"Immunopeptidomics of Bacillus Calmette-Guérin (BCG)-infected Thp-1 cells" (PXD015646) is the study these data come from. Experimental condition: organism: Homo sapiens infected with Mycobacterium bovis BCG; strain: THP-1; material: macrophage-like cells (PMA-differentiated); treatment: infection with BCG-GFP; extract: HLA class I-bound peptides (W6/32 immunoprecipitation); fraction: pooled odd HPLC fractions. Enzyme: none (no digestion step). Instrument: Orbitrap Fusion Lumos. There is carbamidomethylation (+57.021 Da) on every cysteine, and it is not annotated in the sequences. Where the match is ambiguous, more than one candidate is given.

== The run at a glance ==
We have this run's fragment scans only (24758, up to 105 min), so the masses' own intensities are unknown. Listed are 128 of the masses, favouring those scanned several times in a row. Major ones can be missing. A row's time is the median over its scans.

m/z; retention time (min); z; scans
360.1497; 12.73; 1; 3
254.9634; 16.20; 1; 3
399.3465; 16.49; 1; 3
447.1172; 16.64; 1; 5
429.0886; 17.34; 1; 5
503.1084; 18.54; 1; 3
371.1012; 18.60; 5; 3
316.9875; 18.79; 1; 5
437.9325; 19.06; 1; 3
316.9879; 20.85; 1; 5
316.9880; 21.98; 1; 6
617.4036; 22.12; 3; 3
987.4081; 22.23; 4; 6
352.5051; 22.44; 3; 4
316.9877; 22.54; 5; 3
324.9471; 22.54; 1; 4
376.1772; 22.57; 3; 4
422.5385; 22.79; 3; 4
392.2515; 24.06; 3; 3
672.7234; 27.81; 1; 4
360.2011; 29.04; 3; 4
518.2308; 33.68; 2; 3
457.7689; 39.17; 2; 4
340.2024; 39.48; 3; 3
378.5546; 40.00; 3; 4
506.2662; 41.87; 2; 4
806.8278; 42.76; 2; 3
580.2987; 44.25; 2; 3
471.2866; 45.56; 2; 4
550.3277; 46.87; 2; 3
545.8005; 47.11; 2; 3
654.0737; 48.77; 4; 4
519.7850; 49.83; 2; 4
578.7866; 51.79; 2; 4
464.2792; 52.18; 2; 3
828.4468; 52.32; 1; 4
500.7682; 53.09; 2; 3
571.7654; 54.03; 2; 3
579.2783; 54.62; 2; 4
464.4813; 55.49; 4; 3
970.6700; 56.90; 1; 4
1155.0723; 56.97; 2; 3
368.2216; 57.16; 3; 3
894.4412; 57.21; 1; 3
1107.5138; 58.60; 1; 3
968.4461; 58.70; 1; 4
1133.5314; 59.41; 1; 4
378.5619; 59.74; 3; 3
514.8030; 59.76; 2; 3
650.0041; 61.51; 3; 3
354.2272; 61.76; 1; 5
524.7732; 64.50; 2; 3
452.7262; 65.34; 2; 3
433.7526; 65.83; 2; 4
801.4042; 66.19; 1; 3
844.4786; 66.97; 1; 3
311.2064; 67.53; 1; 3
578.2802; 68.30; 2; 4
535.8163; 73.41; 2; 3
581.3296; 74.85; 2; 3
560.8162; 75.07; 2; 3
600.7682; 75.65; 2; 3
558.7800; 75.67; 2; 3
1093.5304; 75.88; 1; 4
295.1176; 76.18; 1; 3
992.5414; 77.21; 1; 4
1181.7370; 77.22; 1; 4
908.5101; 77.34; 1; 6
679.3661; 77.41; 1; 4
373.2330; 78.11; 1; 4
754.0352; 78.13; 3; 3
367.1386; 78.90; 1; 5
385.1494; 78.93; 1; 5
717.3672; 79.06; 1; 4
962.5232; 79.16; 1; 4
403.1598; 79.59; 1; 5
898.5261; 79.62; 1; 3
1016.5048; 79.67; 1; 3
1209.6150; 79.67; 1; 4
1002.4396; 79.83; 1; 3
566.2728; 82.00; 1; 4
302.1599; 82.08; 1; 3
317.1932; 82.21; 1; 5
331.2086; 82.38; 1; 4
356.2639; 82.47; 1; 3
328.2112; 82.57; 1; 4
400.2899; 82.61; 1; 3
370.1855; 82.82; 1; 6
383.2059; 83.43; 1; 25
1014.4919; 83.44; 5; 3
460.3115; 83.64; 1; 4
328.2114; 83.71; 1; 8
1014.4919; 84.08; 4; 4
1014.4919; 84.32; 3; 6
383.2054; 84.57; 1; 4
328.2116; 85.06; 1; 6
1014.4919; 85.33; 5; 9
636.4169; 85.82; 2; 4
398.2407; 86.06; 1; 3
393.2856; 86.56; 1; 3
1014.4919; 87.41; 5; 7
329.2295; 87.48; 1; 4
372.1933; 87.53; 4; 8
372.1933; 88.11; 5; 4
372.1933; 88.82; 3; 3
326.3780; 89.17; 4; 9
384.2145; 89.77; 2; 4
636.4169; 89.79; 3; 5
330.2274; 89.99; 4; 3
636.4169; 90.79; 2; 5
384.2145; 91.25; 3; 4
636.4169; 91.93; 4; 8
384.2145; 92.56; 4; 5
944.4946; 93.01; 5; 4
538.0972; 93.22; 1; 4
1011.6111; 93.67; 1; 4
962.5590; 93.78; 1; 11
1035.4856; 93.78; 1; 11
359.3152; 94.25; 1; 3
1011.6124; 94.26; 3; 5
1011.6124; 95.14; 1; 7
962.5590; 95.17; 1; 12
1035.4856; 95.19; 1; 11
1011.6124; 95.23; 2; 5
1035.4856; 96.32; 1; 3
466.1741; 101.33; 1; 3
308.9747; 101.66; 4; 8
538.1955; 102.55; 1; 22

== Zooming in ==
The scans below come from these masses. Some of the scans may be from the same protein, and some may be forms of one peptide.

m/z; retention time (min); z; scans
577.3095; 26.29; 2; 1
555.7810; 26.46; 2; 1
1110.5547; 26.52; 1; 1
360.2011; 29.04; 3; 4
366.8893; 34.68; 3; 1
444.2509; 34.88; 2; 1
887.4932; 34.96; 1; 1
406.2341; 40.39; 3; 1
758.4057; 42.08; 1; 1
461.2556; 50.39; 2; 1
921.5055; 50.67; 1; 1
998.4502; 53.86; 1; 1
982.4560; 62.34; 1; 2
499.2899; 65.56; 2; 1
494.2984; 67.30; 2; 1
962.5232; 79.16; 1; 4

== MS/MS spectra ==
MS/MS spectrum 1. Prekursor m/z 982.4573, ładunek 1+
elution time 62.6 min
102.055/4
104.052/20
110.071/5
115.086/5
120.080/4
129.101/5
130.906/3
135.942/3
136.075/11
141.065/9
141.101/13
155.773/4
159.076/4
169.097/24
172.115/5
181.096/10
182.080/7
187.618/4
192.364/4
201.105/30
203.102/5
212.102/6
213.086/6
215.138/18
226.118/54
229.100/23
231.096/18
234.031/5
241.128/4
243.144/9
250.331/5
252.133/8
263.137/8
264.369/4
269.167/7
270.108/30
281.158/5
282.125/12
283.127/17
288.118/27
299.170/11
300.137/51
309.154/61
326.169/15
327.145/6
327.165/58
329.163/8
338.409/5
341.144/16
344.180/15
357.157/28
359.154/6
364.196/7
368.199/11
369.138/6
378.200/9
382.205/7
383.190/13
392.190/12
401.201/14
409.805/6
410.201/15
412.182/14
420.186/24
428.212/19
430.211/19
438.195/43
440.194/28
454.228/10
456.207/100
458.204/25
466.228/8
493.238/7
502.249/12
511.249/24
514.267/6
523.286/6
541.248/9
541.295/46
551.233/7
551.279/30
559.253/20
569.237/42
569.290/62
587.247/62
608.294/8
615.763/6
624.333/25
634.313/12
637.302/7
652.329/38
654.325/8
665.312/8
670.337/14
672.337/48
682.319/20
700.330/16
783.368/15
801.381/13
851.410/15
Possible sequences:
1. MPAGTELTY 0.99
Ion assignments: imm. E = 102.06, imm. M = 104.05, imm. Y = 136.08, y1+ = 182.08, a2+ = 201.11, internal PAG = 226.12, b2+ = 229.10, internal GTE-H2O = 270.11, y2+ = 283.13, internal GTE = 288.12, b3+ = 300.14, internal TEL-H2O = 326.17, internal PAGT = 327.17, a4+ = 329.16, internal TEL = 344.18, b4+ = 357.16, internal AGTE = 359.15, y3-H2O+ = 378.20, internal GTEL = 401.20, a5+ = 430.21, b5-H2O+ = 440.19, internal PAGTE = 456.21, b5+ = 458.20, a6+ = 559.25, b6-H2O+ = 569.24, internal PAGTEL = 569.29, b6+ = 587.25, y5-H2O+ = 608.29, y6-H2O+ = 665.31, a7+ = 672.34, b7-H2O+ = 682.32, b7+ = 700.33, b8-H2O+ = 783.37, b8+ = 801.38, y8+ = 851.41

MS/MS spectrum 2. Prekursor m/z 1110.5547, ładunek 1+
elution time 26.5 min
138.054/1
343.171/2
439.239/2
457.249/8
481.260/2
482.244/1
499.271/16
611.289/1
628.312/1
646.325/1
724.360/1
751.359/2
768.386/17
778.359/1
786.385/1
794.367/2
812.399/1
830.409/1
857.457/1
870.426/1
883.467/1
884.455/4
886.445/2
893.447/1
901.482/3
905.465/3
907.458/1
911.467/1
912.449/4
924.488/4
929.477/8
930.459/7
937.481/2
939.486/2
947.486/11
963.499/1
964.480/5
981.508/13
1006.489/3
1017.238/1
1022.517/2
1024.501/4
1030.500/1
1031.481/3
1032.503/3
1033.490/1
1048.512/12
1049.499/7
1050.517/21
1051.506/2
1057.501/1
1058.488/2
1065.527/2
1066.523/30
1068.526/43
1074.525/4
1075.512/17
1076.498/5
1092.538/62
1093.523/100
Possible sequences:
1. EGRRETTVY 0.99
Ion assignments: b3+ = 343.17, b4-H2O+ = 481.26, b4-NH3+ = 482.24, b4+ = 499.27, b5-NH3+ = 611.29, b5+ = 628.31, y6-NH3+ = 751.36, y6+ = 768.39, b7-H2O+ = 812.40, b7+ = 830.41, a8+ = 901.48, y7-NH3+ = 907.46, b8-H2O+ = 911.47, b8-NH3+ = 912.45, y7+ = 924.49, b8+ = 929.48, y8-H2O+ = 963.50, y8-NH3+ = 964.48, y8+ = 981.51, parent-H2O+ = 1092.54, parent-NH3+ = 1093.52

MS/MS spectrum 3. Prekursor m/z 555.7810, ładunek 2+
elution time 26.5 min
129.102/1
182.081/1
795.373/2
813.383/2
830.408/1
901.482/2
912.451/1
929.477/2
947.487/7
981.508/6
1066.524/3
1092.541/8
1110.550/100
Same neutral mass as scan 2, at another charge and at about the same time. The peaks in common include that scan's b7+, b8+ and y8+.
Possible sequences:
1. EGRRETTVY 0.90
Ion assignments: y1+ = 182.08, b7-NH3+ = 813.38, b7+ = 830.41, a8+ = 901.48, b8-NH3+ = 912.45, b8+ = 929.48, y8+ = 981.51, parent+ = 1110.55

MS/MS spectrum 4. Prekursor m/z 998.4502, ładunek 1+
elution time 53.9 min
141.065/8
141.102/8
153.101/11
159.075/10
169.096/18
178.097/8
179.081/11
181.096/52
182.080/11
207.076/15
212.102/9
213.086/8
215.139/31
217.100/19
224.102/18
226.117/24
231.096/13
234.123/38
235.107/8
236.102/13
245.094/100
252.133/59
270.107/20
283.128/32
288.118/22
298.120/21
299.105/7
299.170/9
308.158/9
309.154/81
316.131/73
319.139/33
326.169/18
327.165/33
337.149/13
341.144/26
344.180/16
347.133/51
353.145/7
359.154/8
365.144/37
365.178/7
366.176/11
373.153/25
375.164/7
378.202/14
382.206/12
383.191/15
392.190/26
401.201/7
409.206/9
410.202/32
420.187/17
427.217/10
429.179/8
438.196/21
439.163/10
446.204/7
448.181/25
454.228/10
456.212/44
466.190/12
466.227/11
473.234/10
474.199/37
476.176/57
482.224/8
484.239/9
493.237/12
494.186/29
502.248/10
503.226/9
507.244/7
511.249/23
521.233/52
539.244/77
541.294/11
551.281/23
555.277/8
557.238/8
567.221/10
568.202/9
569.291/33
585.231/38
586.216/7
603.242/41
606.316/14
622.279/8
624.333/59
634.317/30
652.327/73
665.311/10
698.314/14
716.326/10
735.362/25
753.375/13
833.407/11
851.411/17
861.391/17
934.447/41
Compared with scan 1, the neutral mass is about 15.99 Da heavier. The peaks in common include that scan's y1+, y2+ and y8+. Moved by the same mass: scan 1's b2+ to 245.09, b3+ to 316.13, b4+ to 373.15, b5+ to 474.20, b6+ to 603.24.
Possible sequences:
1. M[Oxidation]PAGTELTY 0.99
Ion assignments: b2-CH4SO+ = 181.10, y1+ = 182.08, a2+ = 217.10, internal PAG = 226.12, b2+ = 245.09, b3-CH4SO+ = 252.13, internal GTE-H2O = 270.11, y2+ = 283.13, internal GTE = 288.12, b4-CH4SO+ = 309.15, b3+ = 316.13, internal TEL-H2O = 326.17, internal PAGT = 327.17, internal TEL = 344.18, internal AGTE = 359.15, b4+ = 373.15, y3-H2O+ = 378.20, internal GTEL = 401.20, b5-CH4SO+ = 410.20, a5+ = 446.20, b5+ = 474.20, y4-H2O+ = 507.24, b6-CH4SO+ = 539.24, internal PAGTEL = 569.29, b6-H2O+ = 585.23, b6+ = 603.24, b7-CH4SO+ = 652.33, y6-H2O+ = 665.31, b7-H2O+ = 698.31, b7+ = 716.33, b8-CH4SO+ = 753.38, y8-H2O+ = 833.41, y8+ = 851.41, parent-CH4SO+ = 934.45

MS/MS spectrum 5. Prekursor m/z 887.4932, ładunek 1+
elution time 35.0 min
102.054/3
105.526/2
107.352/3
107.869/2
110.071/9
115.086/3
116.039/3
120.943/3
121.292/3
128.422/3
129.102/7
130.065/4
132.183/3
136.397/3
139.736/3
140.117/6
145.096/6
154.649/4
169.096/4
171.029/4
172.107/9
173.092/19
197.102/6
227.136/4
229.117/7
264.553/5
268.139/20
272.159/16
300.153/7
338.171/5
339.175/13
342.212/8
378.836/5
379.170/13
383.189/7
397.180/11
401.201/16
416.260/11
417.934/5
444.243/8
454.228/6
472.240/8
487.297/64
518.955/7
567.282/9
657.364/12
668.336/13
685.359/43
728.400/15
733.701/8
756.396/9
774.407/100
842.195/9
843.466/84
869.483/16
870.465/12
Possible sequences:
1. TAVEAGRAL 0.99
Ion assignments: imm. E = 102.05, a2+ = 145.10, b2+ = 173.09, b3+ = 272.16, internal AVE = 300.15, b4-H2O+ = 383.19, b4+ = 401.20, y4+ = 416.26, a5+ = 444.24, b5-H2O+ = 454.23, b5+ = 472.24, y5+ = 487.30, a7+ = 657.36, b7-NH3+ = 668.34, b7+ = 685.36, a8+ = 728.40, b8+ = 756.40, parent-H2O+ = 869.48, parent-NH3+ = 870.47

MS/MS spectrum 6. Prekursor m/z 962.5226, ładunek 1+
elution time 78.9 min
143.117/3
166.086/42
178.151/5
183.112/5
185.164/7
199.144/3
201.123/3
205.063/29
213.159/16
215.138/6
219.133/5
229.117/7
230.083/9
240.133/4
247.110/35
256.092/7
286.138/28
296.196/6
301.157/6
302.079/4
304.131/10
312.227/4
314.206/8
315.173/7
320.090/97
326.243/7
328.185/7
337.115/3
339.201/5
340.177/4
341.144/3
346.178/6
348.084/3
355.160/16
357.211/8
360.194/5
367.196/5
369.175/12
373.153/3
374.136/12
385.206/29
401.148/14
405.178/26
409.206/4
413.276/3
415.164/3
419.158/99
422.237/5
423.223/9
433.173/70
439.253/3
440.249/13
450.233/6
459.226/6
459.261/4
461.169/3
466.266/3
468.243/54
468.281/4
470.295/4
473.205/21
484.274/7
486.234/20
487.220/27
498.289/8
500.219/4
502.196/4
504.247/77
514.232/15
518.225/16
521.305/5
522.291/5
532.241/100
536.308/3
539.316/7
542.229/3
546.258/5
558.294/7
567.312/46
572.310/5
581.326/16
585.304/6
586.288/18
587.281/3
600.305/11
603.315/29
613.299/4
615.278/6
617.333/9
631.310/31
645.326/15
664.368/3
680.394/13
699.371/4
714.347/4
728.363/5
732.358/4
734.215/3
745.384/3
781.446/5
Possible sequences:
1. VM[Oxidation]GDLVLTV 0.99
Ion assignments: b2-CH4SO+ = 183.11, y2-H2O+ = 201.12, y2+ = 219.13, b3-CH4SO+ = 240.13, b2+ = 247.11, internal GDL = 286.14, b3+ = 304.13, y3-H2O+ = 314.21, internal M[Oxidation]GD = 320.09, internal LVL = 326.24, internal DLV = 328.19, b4-CH4SO+ = 355.16, internal GDLV = 385.21, b4-H2O+ = 401.15, y4-H2O+ = 413.28, b4+ = 419.16, internal M[Oxidation]GDL = 433.17, b5-CH4SO+ = 468.24, a5+ = 504.25, b5-H2O+ = 514.23, b5+ = 532.24, b6-CH4SO+ = 567.31, a6+ = 603.32, b6-H2O+ = 613.30, b6+ = 631.31, b7-CH4SO+ = 680.39, b8-CH4SO+ = 781.45

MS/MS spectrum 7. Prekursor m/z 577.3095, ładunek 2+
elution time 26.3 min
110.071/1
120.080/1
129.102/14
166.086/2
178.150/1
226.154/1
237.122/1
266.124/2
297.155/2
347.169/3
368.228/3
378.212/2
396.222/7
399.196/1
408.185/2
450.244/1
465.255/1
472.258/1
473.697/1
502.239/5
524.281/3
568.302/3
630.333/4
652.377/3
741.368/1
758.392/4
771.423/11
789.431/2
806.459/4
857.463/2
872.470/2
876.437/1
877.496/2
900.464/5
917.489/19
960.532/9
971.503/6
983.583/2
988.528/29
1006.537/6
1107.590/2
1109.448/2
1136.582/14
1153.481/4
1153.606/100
Possible sequences:
1. [Gln->pyro-Glu]-QGKVQKHQAF 0.99
Ion assignments: imm. H = 110.07, imm. F = 120.08, y1+ = 166.09, y2+ = 237.12, b3+ = 297.16, y3-H2O+ = 347.17, a4+ = 368.23, b4-H2O+ = 378.21, b4+ = 396.22, b8-H2O++ = 450.24, internal KHQA = 465.26, y4+ = 502.24, b5+ = 524.28, parent-H2O++ = 568.30, y5+ = 630.33, b6+ = 652.38, y6-NH3+ = 741.37, y6+ = 758.39, b7-H2O+ = 771.42, b7+ = 789.43, y7+ = 857.46, b8-NH3+ = 900.46, b8+ = 917.49, a9+ = 960.53, b9-NH3+ = 971.50, b9+ = 988.53, parent+ = 1153.61

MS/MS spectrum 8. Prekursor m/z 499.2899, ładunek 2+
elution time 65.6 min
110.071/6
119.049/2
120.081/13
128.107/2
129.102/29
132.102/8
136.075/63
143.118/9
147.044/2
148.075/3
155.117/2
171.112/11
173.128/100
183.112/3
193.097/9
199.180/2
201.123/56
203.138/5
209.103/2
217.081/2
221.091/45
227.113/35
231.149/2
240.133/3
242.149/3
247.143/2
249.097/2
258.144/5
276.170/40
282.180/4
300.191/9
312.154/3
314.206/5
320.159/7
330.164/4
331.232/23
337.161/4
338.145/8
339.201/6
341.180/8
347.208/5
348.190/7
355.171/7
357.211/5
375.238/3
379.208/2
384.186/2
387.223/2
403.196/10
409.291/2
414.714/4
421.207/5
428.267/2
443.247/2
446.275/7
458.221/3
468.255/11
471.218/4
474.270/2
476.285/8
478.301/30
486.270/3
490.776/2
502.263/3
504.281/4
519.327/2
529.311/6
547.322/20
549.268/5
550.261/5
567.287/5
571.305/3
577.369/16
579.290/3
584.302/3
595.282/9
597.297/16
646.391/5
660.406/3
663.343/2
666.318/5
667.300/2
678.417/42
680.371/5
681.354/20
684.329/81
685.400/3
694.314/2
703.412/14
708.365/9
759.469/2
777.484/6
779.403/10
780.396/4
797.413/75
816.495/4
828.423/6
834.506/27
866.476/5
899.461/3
Possible sequences:
1. YGVTVFKAL 0.99
Ion assignments: imm. F = 120.08, y1+ = 132.10, imm. Y = 136.08, a2+ = 193.10, y2+ = 203.14, b2+ = 221.09, internal GVT-H2O = 240.13, internal GVT = 258.14, internal VTV-H2O = 282.18, internal VTV = 300.19, y3-NH3+ = 314.21, b3+ = 320.16, y3+ = 331.23, internal FKA = 347.21, internal TVF = 348.19, internal GVTV = 357.21, internal VFK = 375.24, b4-H2O+ = 403.20, b4+ = 421.21, internal VFKA = 446.28, internal TVFK = 476.29, y4+ = 478.30, parent-NH3++ = 490.78, b5-H2O+ = 502.26, y5+ = 577.37, y6-H2O+ = 660.41, y6+ = 678.42, y7-H2O+ = 759.47, y7+ = 777.48, y8-H2O+ = 816.50, y8+ = 834.51, b8+ = 866.48

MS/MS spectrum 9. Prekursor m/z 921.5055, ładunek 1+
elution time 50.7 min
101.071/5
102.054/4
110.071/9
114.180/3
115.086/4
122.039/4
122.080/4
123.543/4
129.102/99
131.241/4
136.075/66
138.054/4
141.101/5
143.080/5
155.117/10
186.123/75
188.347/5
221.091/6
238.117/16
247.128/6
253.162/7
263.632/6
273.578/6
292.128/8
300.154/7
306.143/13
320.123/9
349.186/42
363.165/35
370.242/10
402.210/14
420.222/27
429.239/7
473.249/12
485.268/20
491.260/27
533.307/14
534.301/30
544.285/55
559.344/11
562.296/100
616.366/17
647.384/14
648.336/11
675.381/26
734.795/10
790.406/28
Possible sequences:
1. AAYGKALDL 0.99
Ion assignments: a2+ = 115.09, imm. Y = 136.08, b2+ = 143.08, internal GK = 186.12, internal YG = 221.09, y2+ = 247.13, internal AYG = 292.13, internal ALD = 300.15, b3+ = 306.14, internal YGK = 349.19, b4+ = 363.17, internal GKAL = 370.24, internal AYGK = 420.22, b5-H2O+ = 473.25, b5+ = 491.26, a6+ = 534.30, b6-H2O+ = 544.29, y5+ = 559.34, b6+ = 562.30, y6+ = 616.37, a7+ = 647.38, b7+ = 675.38, b8+ = 790.41

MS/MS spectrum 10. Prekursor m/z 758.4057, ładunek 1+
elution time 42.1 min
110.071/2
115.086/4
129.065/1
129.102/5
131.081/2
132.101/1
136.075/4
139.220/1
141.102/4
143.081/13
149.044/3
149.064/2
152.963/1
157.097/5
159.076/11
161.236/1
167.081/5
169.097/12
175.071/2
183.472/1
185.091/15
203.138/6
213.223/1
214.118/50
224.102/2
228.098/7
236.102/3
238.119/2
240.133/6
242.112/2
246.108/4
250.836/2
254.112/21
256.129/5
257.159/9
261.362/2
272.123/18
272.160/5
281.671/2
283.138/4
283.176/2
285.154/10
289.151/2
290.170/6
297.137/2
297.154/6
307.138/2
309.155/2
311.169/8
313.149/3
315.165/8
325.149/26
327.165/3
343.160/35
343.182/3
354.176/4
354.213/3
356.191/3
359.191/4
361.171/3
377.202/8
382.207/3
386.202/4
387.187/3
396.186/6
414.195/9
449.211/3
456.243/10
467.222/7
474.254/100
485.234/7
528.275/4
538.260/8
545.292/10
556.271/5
Possible sequences:
1. AAAAEAAAI 0.90
2. AAAAAEALA 0.05
The fragments do not clearly separate these candidates.
Ion assignments for the first candidate: a2+ = 115.09, y1+ = 132.10, b2+ = 143.08, y2+ = 203.14, b3+ = 214.12, internal AAE-H2O = 254.11, a4+ = 257.16, internal AAE = 272.12, b4+ = 285.15, internal AAAE = 343.16, a5+ = 386.20, b5-H2O+ = 396.19, b5+ = 414.20, y5-H2O+ = 456.24, b6-H2O+ = 467.22, y5+ = 474.25, b6+ = 485.23, a7+ = 528.28, b7-H2O+ = 538.26, y6+ = 545.29, b7+ = 556.27

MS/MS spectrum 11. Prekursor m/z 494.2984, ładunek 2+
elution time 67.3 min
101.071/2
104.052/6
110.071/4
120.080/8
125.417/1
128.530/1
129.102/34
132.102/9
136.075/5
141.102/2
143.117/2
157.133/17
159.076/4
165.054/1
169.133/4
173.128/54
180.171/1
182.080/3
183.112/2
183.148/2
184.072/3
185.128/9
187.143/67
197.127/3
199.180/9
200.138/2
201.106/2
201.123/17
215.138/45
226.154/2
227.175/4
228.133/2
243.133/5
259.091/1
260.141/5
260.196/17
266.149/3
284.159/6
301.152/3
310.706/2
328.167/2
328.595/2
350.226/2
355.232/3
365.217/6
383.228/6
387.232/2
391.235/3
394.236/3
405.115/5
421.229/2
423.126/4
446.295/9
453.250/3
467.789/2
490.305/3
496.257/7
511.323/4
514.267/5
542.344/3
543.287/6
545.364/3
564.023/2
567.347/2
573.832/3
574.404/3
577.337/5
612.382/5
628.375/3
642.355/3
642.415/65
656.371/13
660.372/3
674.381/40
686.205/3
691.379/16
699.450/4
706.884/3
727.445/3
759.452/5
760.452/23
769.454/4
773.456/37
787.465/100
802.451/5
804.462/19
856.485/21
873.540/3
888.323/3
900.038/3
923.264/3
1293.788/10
Possible sequences:
1. TLMPVSVKL 0.99
Ion assignments: imm. M = 104.05, y1+ = 132.10, a2+ = 187.14, b2-H2O+ = 197.13, b2+ = 215.14, y2+ = 260.20, internal PVS-H2O = 266.15, internal PVS = 284.16, b3-H2O+ = 328.17, internal PVSV = 383.23, y7++ = 387.23, y4+ = 446.30, internal PVSVK = 511.32, y5+ = 545.36, y6+ = 642.42, y7+ = 773.46, b8+ = 856.49

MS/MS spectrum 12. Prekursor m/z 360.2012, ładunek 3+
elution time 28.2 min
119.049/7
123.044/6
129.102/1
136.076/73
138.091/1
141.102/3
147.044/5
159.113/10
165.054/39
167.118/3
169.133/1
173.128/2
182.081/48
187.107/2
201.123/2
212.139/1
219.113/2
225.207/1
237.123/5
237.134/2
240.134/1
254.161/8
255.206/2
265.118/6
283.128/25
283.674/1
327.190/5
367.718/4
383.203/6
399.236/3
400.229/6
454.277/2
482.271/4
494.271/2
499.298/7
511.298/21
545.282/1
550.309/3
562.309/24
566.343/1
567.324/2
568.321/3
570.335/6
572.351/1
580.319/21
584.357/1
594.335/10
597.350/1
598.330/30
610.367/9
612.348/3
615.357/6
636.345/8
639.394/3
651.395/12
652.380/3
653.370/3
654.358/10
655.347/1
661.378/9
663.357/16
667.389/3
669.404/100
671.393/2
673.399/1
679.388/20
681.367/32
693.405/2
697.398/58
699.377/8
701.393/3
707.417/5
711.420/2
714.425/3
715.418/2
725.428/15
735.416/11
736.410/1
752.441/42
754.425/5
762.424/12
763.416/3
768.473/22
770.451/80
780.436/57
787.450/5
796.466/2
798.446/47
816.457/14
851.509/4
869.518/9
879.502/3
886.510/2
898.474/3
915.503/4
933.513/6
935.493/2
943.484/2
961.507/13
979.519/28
Possible sequences:
1. VPREKSVTY 0.99
Ion assignments: imm. Y = 136.08, a2+ = 169.13, y1+ = 182.08, y2-H2O+ = 265.12, y2+ = 283.13, internal PRE = 383.20, a4+ = 454.28, b4+ = 482.27, internal PREK = 511.30, internal PREKS = 598.33, b5+ = 610.37, a6+ = 669.40, b6-H2O+ = 679.39, b6+ = 697.40, a7+ = 768.47, b7+ = 796.47, b8-H2O+ = 879.50, y8-H2O+ = 961.51, y8+ = 979.52

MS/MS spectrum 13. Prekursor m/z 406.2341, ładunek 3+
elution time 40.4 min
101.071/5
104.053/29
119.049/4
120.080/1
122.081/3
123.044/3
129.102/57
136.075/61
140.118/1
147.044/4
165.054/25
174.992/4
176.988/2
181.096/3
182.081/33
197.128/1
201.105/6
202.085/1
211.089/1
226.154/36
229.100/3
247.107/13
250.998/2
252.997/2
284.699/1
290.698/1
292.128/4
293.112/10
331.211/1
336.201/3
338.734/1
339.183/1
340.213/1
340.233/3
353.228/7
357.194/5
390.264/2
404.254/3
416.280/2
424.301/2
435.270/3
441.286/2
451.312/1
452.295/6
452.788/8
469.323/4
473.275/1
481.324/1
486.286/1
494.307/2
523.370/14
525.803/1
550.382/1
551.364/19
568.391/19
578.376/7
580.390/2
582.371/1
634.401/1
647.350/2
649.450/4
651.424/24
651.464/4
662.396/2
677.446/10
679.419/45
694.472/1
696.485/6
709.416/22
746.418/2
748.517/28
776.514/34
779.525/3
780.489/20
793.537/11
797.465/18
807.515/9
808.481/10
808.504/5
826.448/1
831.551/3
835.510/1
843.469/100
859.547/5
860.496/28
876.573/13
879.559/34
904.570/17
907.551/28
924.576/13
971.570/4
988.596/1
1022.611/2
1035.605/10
Possible sequences:
1. MPKPVRVVQY 0.99
Ion assignments: imm. Q = 101.07, imm. M = 104.05, imm. Y = 136.08, y1+ = 182.08, a2+ = 201.11, b2-H2O+ = 211.09, b2+ = 229.10, y2-H2O+ = 292.13, y2-NH3+ = 293.11, b3-H2O+ = 339.18, internal PVR = 353.23, b3+ = 357.19, internal PVRV = 452.30, internal KPVR = 481.32, y8-NH3++ = 486.29, internal PVRVV = 551.36, internal PKPVR = 578.38, y5-NH3+ = 647.35, internal PKPVRV = 677.45, internal PVRVVQ = 679.42, b6+ = 709.42, y6-NH3+ = 746.42, a7+ = 780.49, b7+ = 808.48, y7-NH3+ = 843.47, y7+ = 860.50, a8+ = 879.56, b8+ = 907.55, y8-NH3+ = 971.57, y8+ = 988.60, b9+ = 1035.61

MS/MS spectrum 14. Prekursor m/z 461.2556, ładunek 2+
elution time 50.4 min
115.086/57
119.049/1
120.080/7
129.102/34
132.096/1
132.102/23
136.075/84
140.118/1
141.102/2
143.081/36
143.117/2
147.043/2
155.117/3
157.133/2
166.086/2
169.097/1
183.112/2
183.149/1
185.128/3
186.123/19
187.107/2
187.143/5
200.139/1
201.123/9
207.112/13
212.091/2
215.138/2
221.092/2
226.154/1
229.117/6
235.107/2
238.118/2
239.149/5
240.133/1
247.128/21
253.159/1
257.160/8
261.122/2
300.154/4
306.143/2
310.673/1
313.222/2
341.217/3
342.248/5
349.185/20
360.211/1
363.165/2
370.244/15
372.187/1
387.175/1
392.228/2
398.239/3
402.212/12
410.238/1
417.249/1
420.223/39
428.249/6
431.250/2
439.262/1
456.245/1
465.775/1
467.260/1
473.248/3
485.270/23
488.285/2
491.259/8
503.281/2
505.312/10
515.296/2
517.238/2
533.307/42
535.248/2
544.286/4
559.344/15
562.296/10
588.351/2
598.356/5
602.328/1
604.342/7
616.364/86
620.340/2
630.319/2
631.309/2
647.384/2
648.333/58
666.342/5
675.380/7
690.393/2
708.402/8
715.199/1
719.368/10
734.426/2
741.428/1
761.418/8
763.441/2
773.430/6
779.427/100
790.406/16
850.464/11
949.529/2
The same neutral mass as scan 9, in a different charge state and at about the same time. The peaks in common include that scan's b4+, b5+, b6+, b7+, b8+, y2+, y5+ and y6+.
Possible sequences:
1. AAYGKALDL 0.99
Ion assignments: a2+ = 115.09, y1+ = 132.10, imm. Y = 136.08, b2+ = 143.08, internal AL-CO = 157.13, internal AL = 185.13, internal GK = 186.12, internal KA = 200.14, internal AY-CO = 207.11, internal YG = 221.09, y2-H2O+ = 229.12, internal AY = 235.11, y2+ = 247.13, internal GKA = 257.16, internal ALD = 300.15, b3+ = 306.14, internal KAL = 313.22, internal YGK = 349.19, y3+ = 360.21, b4+ = 363.17, internal GKAL = 370.24, internal AYGK = 420.22, internal KALD = 428.25, y4+ = 431.25, b5-H2O+ = 473.25, b5+ = 491.26, b6-H2O+ = 544.29, y5+ = 559.34, b6+ = 562.30, y6-H2O+ = 598.36, y6+ = 616.36, a7+ = 647.38, b7+ = 675.38, y7-H2O+ = 761.42, y7+ = 779.43, b8+ = 790.41, y8+ = 850.46

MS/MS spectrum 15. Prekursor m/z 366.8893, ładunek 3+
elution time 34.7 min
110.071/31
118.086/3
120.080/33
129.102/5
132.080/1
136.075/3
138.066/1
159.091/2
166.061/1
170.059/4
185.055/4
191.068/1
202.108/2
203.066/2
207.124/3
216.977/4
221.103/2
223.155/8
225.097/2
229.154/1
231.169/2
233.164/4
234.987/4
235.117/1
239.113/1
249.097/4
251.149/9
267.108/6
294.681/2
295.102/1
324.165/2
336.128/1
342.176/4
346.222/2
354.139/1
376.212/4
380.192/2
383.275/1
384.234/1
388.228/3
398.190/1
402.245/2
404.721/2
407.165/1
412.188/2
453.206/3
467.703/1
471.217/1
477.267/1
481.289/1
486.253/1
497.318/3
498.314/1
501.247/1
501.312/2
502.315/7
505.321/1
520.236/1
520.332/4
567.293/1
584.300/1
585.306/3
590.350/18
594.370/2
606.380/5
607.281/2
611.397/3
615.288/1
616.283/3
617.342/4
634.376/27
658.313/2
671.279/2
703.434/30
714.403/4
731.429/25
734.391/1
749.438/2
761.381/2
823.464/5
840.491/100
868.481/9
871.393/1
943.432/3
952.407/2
Possible sequences:
1. HLLRNPHLV 0.99
Ion assignments: imm. H = 110.07, y1+ = 118.09, a2+ = 223.16, y2+ = 231.17, b2+ = 251.15, b3-H2O+ = 346.22, internal LLR = 383.28, internal LRN = 384.23, internal LRNP = 481.29, internal LLRN = 497.32, b4+ = 520.33, a5+ = 606.38, b5+ = 634.38, a6+ = 703.43, b6-NH3+ = 714.40, b6+ = 731.43, a7+ = 840.49, b7+ = 868.48

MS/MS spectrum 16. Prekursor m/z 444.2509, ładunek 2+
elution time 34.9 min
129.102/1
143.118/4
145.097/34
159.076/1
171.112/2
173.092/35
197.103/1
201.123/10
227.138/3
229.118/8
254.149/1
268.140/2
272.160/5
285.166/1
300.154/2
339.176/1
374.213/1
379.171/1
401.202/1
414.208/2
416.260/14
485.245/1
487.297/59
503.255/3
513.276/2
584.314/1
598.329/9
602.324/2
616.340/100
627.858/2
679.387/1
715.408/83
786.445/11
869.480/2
The same neutral mass as scan 5, in a different charge state and at about the same time. The peaks in common include scan 5's b2+, b3+, b4+, y4+ and y5+.
Possible sequences:
1. TAVEAGRAL 0.99
Ion assignments: internal AV-CO = 143.12, a2+ = 145.10, internal AV = 171.11, b2+ = 173.09, internal VE-CO = 201.12, internal VE = 229.12, b3-H2O+ = 254.15, b3+ = 272.16, internal AGR = 285.17, internal AVE = 300.15, b4+ = 401.20, internal EAGR = 414.21, y4+ = 416.26, y5+ = 487.30, y6-H2O+ = 598.33, y6+ = 616.34, y7+ = 715.41, y8+ = 786.45

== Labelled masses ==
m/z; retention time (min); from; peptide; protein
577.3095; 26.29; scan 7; [Gln->pyro-Glu]-QGKVQKHQAF; SPTAN1
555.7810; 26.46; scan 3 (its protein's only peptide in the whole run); EGRRETTVY; SURF2 (rests on one peptide)
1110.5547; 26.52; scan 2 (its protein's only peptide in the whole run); EGRRETTVY; SURF2 (rests on one peptide)
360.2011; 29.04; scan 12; VPREKSVTY; NUP98
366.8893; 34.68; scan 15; HLLRNPHLV; CFLAR
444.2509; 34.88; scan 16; TAVEAGRAL; PNPLA6
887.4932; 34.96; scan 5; TAVEAGRAL; PNPLA6
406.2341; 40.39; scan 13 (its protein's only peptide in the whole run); MPKPVRVVQY; ACTR10 (rests on one peptide)
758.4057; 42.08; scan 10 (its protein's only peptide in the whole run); AAAAEAAAI; Cytochrome P450 (A0A329M0U4) (rests on one peptide)
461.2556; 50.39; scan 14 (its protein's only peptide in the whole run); AAYGKALDL; TLR8 (rests on one peptide)
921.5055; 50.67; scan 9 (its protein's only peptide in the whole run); AAYGKALDL; TLR8 (rests on one peptide)
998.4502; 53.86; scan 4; M[Oxidation]PAGTELTY; ASH1L
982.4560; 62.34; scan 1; MPAGTELTY; ASH1L
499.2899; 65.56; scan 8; YGVTVFKAL; P3H1
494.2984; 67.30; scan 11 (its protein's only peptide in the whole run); TLMPVSVKL; ZBTB49 (rests on one peptide)
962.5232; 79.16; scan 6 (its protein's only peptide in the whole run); VM[Oxidation]GDLVLTV; TYROBP (rests on one peptide)